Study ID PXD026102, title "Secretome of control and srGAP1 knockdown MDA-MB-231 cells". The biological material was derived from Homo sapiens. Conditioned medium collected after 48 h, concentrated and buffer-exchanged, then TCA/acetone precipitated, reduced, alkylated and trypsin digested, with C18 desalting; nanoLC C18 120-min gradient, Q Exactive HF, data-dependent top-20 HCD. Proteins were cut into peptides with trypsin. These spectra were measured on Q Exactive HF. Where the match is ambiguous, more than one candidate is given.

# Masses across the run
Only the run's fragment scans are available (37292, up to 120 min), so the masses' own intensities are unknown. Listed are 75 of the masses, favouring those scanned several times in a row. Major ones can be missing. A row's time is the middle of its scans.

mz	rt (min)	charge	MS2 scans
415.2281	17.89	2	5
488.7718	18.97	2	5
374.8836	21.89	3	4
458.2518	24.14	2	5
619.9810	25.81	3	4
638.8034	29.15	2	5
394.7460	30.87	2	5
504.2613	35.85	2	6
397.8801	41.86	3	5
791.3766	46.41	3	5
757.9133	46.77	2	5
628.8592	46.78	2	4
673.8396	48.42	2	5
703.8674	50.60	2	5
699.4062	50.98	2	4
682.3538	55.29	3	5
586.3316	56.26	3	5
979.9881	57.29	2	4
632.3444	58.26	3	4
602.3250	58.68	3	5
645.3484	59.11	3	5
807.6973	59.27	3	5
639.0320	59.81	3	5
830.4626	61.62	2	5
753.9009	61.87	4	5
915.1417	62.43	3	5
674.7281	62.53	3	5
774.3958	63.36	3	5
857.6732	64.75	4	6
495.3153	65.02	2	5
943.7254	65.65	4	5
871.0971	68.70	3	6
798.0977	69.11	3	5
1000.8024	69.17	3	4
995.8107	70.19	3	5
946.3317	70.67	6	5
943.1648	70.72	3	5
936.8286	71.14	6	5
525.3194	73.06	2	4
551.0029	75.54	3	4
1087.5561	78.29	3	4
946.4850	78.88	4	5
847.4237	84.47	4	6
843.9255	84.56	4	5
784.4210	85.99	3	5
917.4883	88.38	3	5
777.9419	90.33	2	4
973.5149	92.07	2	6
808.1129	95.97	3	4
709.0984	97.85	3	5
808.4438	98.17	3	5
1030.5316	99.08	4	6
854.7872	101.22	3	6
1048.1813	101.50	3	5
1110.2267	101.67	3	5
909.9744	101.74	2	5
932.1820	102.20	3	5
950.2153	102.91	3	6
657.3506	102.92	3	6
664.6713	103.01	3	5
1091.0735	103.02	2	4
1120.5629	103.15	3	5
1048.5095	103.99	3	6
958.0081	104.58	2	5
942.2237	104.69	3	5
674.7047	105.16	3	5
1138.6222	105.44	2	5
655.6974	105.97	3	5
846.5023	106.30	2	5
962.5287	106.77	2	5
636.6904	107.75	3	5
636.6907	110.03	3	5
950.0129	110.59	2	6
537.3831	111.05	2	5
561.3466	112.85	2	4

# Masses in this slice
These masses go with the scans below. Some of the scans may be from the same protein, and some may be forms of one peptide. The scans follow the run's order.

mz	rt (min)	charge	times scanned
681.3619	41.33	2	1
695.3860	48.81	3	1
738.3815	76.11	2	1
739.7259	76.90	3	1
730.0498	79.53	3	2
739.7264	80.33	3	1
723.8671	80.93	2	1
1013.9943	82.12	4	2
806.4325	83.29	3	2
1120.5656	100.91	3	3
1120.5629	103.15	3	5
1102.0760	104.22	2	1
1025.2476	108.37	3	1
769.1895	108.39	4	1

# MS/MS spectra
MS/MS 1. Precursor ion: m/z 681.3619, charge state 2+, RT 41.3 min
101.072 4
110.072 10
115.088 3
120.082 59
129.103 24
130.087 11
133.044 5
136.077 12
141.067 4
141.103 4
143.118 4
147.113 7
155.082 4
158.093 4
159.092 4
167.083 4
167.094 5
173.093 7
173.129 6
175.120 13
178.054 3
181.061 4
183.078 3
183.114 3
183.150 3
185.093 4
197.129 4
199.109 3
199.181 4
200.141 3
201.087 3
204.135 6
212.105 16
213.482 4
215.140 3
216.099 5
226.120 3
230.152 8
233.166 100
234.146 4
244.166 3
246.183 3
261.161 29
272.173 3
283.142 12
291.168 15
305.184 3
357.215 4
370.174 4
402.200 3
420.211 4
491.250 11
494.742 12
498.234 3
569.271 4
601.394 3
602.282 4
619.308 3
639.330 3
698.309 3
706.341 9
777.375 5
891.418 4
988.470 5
Candidate: FLIPNASQAE[+57.0215]SK
Reliability: 0.70
Other candidates: anything else (0.30)
Matched peaks: 233.166 -> a2, 120.082 -> imm F, 261.161 -> b2, 129.103 -> y1-H2O, 212.105 -> int. PN, 494.742 -> y9++, 283.142 -> int. PNA, 130.087 -> y1-NH3, 491.250 -> y4, 706.341 -> y6, 147.113 -> y1, 216.099 -> int. SQ, 777.375 -> y7, 988.470 -> y9, 569.271 -> int. PNASQA, 602.282 -> y5-NH3, 891.418 -> y8, 101.072 -> imm Q, 234.146 -> y2, 370.174 -> int. PNAS, 420.211 -> y3, 402.200 -> y3-H2O, 619.308 -> y5, 498.234 -> int. PNASQ

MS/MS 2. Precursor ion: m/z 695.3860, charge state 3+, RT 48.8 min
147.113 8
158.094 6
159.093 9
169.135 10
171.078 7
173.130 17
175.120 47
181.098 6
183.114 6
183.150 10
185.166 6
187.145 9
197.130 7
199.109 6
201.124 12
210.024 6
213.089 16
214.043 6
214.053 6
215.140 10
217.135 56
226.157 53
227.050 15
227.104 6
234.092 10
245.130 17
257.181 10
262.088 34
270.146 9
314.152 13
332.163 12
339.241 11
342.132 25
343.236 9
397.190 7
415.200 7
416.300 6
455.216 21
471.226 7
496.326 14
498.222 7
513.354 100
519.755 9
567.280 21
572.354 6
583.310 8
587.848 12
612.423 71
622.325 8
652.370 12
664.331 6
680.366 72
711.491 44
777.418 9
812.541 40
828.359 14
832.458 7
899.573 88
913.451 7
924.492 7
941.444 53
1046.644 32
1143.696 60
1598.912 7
Candidate: VTGVTNYVM[+15.9949]QYVTVPLRK
Reliability: 0.85
Other candidates: anything else (0.15)
Matched peaks: 513.354 -> y4, 612.423 -> y5, 812.541 -> y7, 173.130 -> a2, 496.326 -> y4-NH3, 201.124 -> b2, 257.181 -> y4++, 147.113 -> y1, 183.114 -> b2-H2O, 416.300 -> y3

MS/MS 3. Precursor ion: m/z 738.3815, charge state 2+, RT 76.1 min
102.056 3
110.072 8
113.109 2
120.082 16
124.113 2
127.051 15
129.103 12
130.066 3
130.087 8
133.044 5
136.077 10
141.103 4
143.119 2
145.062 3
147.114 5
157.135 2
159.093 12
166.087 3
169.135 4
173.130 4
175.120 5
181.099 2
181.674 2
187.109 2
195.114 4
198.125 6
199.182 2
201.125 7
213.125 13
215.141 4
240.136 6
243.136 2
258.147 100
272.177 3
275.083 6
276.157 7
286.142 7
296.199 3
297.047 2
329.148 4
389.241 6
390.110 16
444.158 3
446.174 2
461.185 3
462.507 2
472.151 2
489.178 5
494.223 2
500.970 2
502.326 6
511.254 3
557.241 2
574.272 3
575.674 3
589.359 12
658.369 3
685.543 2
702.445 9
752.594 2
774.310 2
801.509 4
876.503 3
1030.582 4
Candidate: [+57.0215]-DIC[+57.0215]NDVLSLLEK
Reliability: 0.70
Other candidates: anything else (0.30)
Matched peaks: 258.147 -> a2, 390.110 -> int. C[+57.0215]ND, 589.359 -> y5, 129.103 -> y1-H2O, 702.445 -> y6, 130.087 -> y1-NH3, 201.125 -> int. LS, 276.157 -> y2, 286.142 -> b2, 275.083 -> int. C[+57.0215]N, 389.241 -> y3, 502.326 -> y4, 489.178 -> int. C[+57.0215]NDV, 147.114 -> y1, 133.044 -> imm C(cam), 173.130 -> int. LS-CO, 329.148 -> int. NDV, 215.141 -> int. LE-CO, 1030.582 -> y9, 801.509 -> y7, 145.062 -> a1, 102.056 -> imm E, 774.310 -> b6, 243.136 -> int. LE, 446.174 -> b3

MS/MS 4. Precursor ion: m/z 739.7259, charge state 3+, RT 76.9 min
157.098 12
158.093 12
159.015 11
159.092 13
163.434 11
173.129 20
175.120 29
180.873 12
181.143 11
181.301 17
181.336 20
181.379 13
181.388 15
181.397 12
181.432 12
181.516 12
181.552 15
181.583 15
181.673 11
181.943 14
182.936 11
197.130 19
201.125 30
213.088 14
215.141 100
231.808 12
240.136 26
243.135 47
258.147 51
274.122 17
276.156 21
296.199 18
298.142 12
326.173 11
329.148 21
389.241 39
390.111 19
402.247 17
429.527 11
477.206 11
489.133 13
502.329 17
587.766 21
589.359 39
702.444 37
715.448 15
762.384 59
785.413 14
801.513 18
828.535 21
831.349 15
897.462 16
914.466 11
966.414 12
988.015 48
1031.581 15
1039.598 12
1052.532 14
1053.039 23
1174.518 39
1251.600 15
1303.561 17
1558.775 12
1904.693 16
Candidate: IETE[+57.0215]LRDIC[+57.0215]NDVLSLLEK
Reliability: 0.35
Other candidates: IETELRD[+57.0215]IC[+57.0215]NDVLSLLEK (0.35); anything else (0.30)
Too few site-determining ions to place the modification firmly.
Matched peaks for the first candidate: 215.141 -> a2, 258.147 -> y2-H2O, 988.015 -> y16++, 243.135 -> b2, 389.241 -> y3, 589.359 -> y5, 702.444 -> y6, 1053.039 -> y17++ 13C, 329.148 -> int. NDV, 276.156 -> y2, 390.111 -> int. C[+57.0215]ND, 801.513 -> y7, 502.329 -> y4, 1052.532 -> y17++, 326.173 -> b3-H2O, 914.466 -> b7

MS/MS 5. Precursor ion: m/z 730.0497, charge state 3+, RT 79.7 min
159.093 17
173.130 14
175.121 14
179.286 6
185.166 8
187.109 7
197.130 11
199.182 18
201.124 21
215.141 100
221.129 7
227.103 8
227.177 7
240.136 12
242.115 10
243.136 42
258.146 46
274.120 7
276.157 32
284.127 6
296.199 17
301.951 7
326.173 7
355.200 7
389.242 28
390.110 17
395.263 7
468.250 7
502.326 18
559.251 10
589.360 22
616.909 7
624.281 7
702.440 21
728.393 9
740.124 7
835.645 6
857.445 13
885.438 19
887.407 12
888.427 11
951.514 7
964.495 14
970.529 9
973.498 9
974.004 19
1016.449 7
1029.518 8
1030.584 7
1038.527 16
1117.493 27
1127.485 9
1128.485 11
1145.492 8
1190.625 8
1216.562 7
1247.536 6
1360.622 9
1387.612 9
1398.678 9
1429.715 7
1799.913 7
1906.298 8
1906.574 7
Candidate: IET[+27.9949]ELRDIC[+57.0215]NDVLSLLEK
Reliability: 0.40
Other candidates: anything else (0.60)
Matched peaks: 215.141 -> a2, 258.146 -> y2-H2O, 243.136 -> b2, 276.157 -> y2, 389.242 -> y3, 589.360 -> y5, 702.440 -> y6, 201.124 -> int. LS, 885.438 -> b7, 974.004 -> y16++ 13C, 199.182 -> int. LL-CO, 502.326 -> y4, 390.110 -> int. C[+57.0215]ND, 173.130 -> int. LS-CO, 964.495 -> y16-H2O++, 857.445 -> a7, 973.498 -> y16++, 1029.518 -> y17-NH3++, 1190.625 -> y10, 227.177 -> int. LL, 1030.584 -> y9

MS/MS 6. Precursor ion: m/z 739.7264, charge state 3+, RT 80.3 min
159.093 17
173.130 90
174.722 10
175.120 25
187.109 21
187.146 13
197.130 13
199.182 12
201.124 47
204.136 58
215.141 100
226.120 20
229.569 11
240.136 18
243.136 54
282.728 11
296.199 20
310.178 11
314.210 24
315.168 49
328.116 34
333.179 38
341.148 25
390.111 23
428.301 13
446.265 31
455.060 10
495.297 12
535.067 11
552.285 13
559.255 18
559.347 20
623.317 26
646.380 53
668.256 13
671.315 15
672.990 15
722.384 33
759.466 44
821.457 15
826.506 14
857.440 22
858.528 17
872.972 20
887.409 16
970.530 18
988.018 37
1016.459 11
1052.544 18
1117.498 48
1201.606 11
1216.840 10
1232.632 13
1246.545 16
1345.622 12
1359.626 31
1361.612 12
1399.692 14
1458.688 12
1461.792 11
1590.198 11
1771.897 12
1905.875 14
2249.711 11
Candidate: IETELRDIC[+57.0215]NDVLSLLEK[+57.0215]
Reliability: 0.75
Other candidates: anything else (0.25)
Matched peaks: 215.141 -> a2, 173.130 -> int. LS-CO, 204.136 -> y1, 243.136 -> b2, 646.380 -> y5, 315.168 -> y2-H2O, 201.124 -> int. LS, 759.466 -> y6, 333.179 -> y2, 988.018 -> y16++, 1359.626 -> b11, 446.265 -> y3, 314.210 -> int. LSL, 390.111 -> int. C[+57.0215]ND, 857.440 -> b7, 187.109 -> y1-NH3, 296.199 -> int. LSL-H2O, 559.347 -> y4, 872.972 -> y14++, 970.530 -> b8, 1052.544 -> y17++, 858.528 -> y7, 671.315 -> b11-H2O++, 1771.897 -> b15, 1458.688 -> b12

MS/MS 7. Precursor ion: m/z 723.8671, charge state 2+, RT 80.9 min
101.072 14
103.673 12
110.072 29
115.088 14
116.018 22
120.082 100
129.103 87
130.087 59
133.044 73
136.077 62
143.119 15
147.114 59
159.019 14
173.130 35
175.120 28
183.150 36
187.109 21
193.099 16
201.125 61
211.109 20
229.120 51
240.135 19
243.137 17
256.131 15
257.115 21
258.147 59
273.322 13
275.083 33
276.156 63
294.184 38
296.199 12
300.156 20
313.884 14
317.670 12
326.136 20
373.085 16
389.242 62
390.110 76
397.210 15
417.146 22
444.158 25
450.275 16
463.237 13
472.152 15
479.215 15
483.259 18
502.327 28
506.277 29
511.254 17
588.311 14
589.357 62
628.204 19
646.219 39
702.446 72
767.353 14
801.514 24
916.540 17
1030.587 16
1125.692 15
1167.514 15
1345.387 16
Candidate: [+27.9949]-DIC[+57.0215]NDVLSLLEK
Reliability: 0.85
Other candidates: anything else (0.15)
Matched peaks: 129.103 -> y1-H2O, 390.110 -> int. C[+57.0215]ND, 133.044 -> imm C(cam), 702.446 -> y6, 276.156 -> y2, 589.357 -> y5, 389.242 -> y3, 130.087 -> y1-NH3, 147.114 -> y1, 258.147 -> y2-H2O, 229.120 -> a2, 646.219 -> b5, 502.327 -> y4, 801.514 -> y7, 417.146 -> b3, 257.115 -> b2, 628.204 -> b5-H2O, 916.540 -> y8, 1030.587 -> y9

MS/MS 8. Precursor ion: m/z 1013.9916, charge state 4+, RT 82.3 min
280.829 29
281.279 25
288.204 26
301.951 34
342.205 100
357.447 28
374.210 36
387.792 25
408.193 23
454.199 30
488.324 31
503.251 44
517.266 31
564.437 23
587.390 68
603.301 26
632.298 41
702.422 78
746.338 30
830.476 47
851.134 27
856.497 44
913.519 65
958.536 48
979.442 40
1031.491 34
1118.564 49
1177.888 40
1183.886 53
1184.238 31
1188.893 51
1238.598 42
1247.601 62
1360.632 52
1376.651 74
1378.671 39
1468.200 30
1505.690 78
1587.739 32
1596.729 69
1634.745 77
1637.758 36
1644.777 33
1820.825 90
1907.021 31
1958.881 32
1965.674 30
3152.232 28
Candidate: DILFPYIEENVKEYLQTHWEEEEC[+57.0215]QQDVSLLR
Reliability: 0.99
Other candidates: -
Matched peaks: 342.205 -> b3, 1820.825 -> y14, 702.422 -> y6, 1505.690 -> y12, 1634.745 -> y13, 1376.651 -> y11, 587.390 -> y5, 1247.601 -> y10, 1360.632 -> y21++, 1188.893 -> y28+++, 1118.564 -> y9, 958.536 -> y8, 830.476 -> y7, 503.251 -> int. PYIE, 632.298 -> int. PYIEE, 979.442 -> y15++, 374.210 -> int. PYI, 1587.739 -> y25-NH3++, 488.324 -> y4, 746.338 -> int. PYIEEN, 1468.200 -> b23++, 288.204 -> y2, 408.193 -> int. FPY

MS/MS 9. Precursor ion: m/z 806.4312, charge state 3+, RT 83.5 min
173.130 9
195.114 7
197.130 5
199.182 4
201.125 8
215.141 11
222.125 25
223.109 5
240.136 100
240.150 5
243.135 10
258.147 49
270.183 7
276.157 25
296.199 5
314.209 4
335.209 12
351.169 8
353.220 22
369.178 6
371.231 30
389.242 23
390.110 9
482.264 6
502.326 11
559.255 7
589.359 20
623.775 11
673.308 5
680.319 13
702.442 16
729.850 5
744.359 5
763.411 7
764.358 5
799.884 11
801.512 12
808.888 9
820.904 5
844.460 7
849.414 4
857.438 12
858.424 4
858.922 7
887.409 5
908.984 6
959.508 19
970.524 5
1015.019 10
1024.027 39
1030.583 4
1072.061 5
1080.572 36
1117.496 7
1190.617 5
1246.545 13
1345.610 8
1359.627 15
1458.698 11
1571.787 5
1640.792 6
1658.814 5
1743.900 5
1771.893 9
Against scan 7, this peptide measures about 970.55 Da heavier. Recurring here: scan 7's y2, y3, y4, y5, y6, y7 and y9.
Candidate: EKIETELRDIC[+57.0215]NDVLSLLEK
Reliability: 0.99
Other candidates: -
Matched peaks: 240.136 -> b2-H2O, 258.147 -> b2, 1024.027 -> y17++, 1080.572 -> y18++, 371.231 -> b3, 276.157 -> y2, 389.242 -> y3, 353.220 -> b3-H2O, 589.359 -> y5, 959.508 -> y16++, 702.442 -> y6, 801.512 -> y7, 799.884 -> b13-H2O++, 502.326 -> y4, 215.141 -> int. IE-CO, 243.135 -> int. IE, 1015.019 -> b17++, 173.130 -> int. LS-CO, 390.110 -> int. C[+57.0215]ND, 808.888 -> b13++, 201.125 -> int. LS, 844.460 -> y14++, 763.411 -> y19+++, 858.922 -> b14++ 13C, 908.984 -> y15++, 482.264 -> b4-H2O, 296.199 -> int. LSL-H2O, 1190.617 -> y10, 1072.061 -> y18-NH3++, 1030.583 -> y9, 858.424 -> b14++, 849.414 -> b14-H2O++, 314.209 -> int. LSL

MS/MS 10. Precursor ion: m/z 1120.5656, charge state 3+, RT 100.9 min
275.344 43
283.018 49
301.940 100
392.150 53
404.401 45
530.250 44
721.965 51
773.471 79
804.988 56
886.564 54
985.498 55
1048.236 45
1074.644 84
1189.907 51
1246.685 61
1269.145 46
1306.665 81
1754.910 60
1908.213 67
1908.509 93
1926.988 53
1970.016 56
Candidate: TAFDEAIAELDTLSEESYKD[+57.0215]STLIMQLLR
Reliability: 0.35
Other candidates: anything else (0.65)
Matched peaks: 1074.644 -> y9, 1306.665 -> y22++, 773.471 -> y6, 1246.685 -> y10, 1970.016 -> y16, 985.498 -> y16++, 886.564 -> y7, 392.150 -> int. FDE

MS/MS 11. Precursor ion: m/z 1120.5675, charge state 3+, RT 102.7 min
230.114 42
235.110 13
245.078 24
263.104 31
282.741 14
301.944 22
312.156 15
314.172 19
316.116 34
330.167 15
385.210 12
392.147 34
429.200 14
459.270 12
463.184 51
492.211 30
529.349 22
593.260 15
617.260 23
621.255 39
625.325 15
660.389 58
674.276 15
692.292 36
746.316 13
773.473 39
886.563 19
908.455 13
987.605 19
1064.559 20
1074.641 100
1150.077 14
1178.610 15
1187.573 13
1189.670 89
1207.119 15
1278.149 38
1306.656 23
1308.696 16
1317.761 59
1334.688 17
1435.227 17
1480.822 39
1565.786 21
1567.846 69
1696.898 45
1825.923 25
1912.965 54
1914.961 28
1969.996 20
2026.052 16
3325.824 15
Candidate: [+57.0215]-TAFDEAIAELDTLSEESYKDSTLIMQLLR
Reliability: 0.60
Other candidates: anything else (0.40)
Matched peaks: 1074.641 -> y9, 1189.670 -> y10, 1567.846 -> y13, 1317.761 -> y11, 660.389 -> y5, 1912.965 -> y16, 463.184 -> int. AFDE, 1696.898 -> y14, 230.114 -> b2, 621.255 -> b5, 1480.822 -> y12, 773.473 -> y6, 1278.149 -> y22++, 692.292 -> b6, 316.116 -> int. DEA, 392.147 -> int. FDE, 263.104 -> int. FD, 492.211 -> b4, 245.078 -> int. DE, 529.349 -> y4, 1565.786 -> y27++, 314.172 -> int. EAI, 987.605 -> y8, 886.563 -> y7, 1334.688 -> y23++, 2026.052 -> y17, 674.276 -> b6-H2O, 330.167 -> int. LDT, 312.156 -> int. LDT-H2O, 593.260 -> a5, 429.200 -> int. DEAI, 235.110 -> int. FD-CO, 385.210 -> int. EAIA

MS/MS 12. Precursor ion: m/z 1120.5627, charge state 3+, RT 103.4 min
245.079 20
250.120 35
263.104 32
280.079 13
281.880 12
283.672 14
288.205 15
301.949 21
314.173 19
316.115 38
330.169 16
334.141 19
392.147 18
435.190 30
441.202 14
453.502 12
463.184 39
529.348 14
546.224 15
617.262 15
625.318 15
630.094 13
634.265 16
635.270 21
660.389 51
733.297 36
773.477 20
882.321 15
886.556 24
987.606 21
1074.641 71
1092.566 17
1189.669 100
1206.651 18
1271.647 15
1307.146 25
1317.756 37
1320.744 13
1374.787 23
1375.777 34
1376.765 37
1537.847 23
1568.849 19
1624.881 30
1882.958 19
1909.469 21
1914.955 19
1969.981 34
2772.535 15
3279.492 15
Candidate: TAFDEAIAELDTLSEESYK[+57.0215]DSTLIMQLLR
Reliability: 0.70
Other candidates: anything else (0.30)
Matched peaks: 1189.669 -> y10, 1074.641 -> y9, 660.389 -> y5, 463.184 -> int. AFDE, 316.115 -> int. DEA, 1969.981 -> y16, 263.104 -> int. FD, 435.190 -> b4, 1624.881 -> y13, 886.556 -> y7, 1537.847 -> y12, 1374.787 -> y11, 635.270 -> b6, 987.606 -> y8, 773.477 -> y6, 245.079 -> int. DE, 334.141 -> int. AFD, 314.173 -> int. EAI, 1882.958 -> y15, 392.147 -> int. FDE, 1092.566 -> y18++, 330.169 -> int. LDT, 617.262 -> b6-H2O, 546.224 -> b5-H2O, 288.205 -> y2, 529.348 -> y4

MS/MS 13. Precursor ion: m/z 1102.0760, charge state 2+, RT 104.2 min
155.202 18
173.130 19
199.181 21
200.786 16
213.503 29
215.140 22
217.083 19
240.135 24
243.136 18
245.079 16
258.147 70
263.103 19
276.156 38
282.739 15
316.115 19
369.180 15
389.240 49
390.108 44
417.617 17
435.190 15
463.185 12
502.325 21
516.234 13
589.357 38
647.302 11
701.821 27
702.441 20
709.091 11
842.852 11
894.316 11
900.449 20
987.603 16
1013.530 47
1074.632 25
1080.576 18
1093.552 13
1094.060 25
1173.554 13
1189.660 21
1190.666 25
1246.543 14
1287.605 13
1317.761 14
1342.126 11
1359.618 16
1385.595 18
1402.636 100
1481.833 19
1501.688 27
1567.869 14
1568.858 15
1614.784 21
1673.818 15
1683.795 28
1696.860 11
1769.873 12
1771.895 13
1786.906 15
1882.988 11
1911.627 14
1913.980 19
Candidate: [+43.0058]-IETELRDIC[+57.0215]NDVLSLLEK
Reliability: 0.35
Other candidates: anything else (0.65)
Matched peaks: 1402.636 -> b11, 258.147 -> a2, 389.240 -> y3, 1013.530 -> b8, 390.108 -> int. C[+57.0215]ND, 589.357 -> y5, 276.156 -> y2, 1683.795 -> b14-H2O, 701.821 -> b11++, 1501.688 -> b12, 1094.060 -> parent-NH3++ 13C, 215.140 -> int. EL-CO, 1614.784 -> b13, 502.325 -> y4, 702.441 -> y6, 900.449 -> b7, 243.136 -> int. EL, 1385.595 -> b11-NH3, 369.180 -> b3-H2O, 1173.554 -> b9, 1093.552 -> parent-NH3++, 1287.605 -> b10, 516.234 -> b4

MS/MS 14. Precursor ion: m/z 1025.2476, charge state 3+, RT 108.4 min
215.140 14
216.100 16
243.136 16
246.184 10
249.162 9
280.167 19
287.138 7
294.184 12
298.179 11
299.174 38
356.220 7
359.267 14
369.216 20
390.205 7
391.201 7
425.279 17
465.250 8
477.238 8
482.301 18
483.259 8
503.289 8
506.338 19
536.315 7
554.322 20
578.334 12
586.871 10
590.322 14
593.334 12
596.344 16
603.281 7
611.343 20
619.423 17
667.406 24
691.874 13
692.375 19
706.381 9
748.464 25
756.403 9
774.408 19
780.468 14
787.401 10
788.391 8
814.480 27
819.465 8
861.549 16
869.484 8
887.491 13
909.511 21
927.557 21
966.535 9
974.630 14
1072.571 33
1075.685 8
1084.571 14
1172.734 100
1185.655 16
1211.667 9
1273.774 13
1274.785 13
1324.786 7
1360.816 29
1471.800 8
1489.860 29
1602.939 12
Candidate: IGQPSIALEYINTAIESTPTLIELFLVK
Reliability: 0.99
Other candidates: -
Matched peaks: 1172.734 -> y10, 299.174 -> b3, 1072.571 -> b10, 1360.816 -> y12, 1489.860 -> y13, 748.464 -> y6, 667.406 -> int. PTLIEL, 909.511 -> b9, 554.322 -> int. PTLIE, 369.216 -> int. PSIA, 611.343 -> int. PSIALE, 506.338 -> y4, 280.167 -> int. PSI-H2O, 482.301 -> int. PSIAL, 619.423 -> y5, 425.279 -> int. PTLI, 216.100 -> int. NT, 861.549 -> y7, 1185.655 -> b11, 243.136 -> int. LE, 596.344 -> b6, 780.468 -> b8, 215.140 -> int. TL, 359.267 -> y3, 974.630 -> y8, 1274.785 -> y11 13C, 1273.774 -> y11, 1602.939 -> y14, 578.334 -> b6-H2O, 298.179 -> int. PSI, 586.871 -> y10++, 246.184 -> y2, 1075.685 -> y9, 503.289 -> int. IELF, 465.250 -> b5-H2O, 477.238 -> int. ALEY, 483.259 -> b5, 1471.800 -> b14, 390.205 -> int. ELF, 391.201 -> int. YIN, 287.138 -> int. NTA, 356.220 -> int. LIE

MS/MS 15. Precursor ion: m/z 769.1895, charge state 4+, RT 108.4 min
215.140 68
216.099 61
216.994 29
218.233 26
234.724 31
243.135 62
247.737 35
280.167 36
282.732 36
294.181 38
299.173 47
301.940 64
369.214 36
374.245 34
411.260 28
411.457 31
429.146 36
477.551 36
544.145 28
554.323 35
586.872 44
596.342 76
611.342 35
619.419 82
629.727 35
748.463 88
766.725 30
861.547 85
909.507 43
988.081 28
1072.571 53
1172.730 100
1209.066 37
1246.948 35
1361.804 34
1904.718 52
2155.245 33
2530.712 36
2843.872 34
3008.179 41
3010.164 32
Same neutral mass as scan 14, in a different charge state and at about the same time. Shared peaks include scan 14's b6, b9, b10, y5, y6, y7, y10 and y10++.
Candidate: IGQPSIALEYINTAIESTPTLIELFLVK
Reliability: 0.90
Other candidates: -
Matched peaks: 1172.730 -> y10, 748.463 -> y6, 861.547 -> y7, 619.419 -> y5, 596.342 -> b6, 1072.571 -> b10, 299.173 -> b3, 586.872 -> y10++, 909.507 -> b9, 369.214 -> int. PSIA, 554.323 -> int. PTLIE, 611.342 -> int. PSIALE, 374.245 -> int. LFL

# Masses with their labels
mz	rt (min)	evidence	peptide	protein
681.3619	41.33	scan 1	FLIPNASQAE[+57.0215]SK (uncertain)	YWHAZ, if the peptide is right
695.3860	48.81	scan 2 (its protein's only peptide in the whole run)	VTGVTNYVM[+15.9949]QYVTVPLRK	MAP7D3 (rests on one peptide)
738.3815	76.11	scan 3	[+57.0215]-DIC[+57.0215]NDVLSLLEK (uncertain)	YWHAZ, if the peptide is right
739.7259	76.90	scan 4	IETE[+57.0215]LRDIC[+57.0215]NDVLSLLEK (only a guess)	YWHAZ, if the peptide is right
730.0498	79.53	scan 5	IET[+27.9949]ELRDIC[+57.0215]NDVLSLLEK (only a guess)	YWHAZ, if the peptide is right
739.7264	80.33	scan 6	IETELRDIC[+57.0215]NDVLSLLEK[+57.0215] (uncertain)	YWHAZ, if the peptide is right
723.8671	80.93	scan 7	[+27.9949]-DIC[+57.0215]NDVLSLLEK	YWHAZ
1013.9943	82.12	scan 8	DILFPYIEENVKEYLQTHWEEEEC[+57.0215]QQDVSLLR	ENOPH1
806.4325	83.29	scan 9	EKIETELRDIC[+57.0215]NDVLSLLEK	YWHAZ
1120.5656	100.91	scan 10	TAFDEAIAELDTLSEESYKD[+57.0215]STLIMQLLR (only a guess)	YWHAZ, if the peptide is right
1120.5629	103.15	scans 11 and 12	TAFDEAIAELDTLSEESYK[+57.0215]DSTLIMQLLR (uncertain)	YWHAZ, if the peptide is right
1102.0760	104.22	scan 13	[+43.0058]-IETELRDIC[+57.0215]NDVLSLLEK (only a guess)	YWHAZ, if the peptide is right
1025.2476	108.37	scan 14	IGQPSIALEYINTAIESTPTLIELFLVK	NAA15
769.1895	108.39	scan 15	IGQPSIALEYINTAIESTPTLIELFLVK	NAA15

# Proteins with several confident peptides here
- Scans 7 and 9: 2 peptides of 14-3-3 protein zeta/delta (YWHAZ, P63104). These scans cover residues 84-103 of its 245 residues. Scans 1, 3, 4, 5, 6, 10, 11, 12 and 13 may belong here too.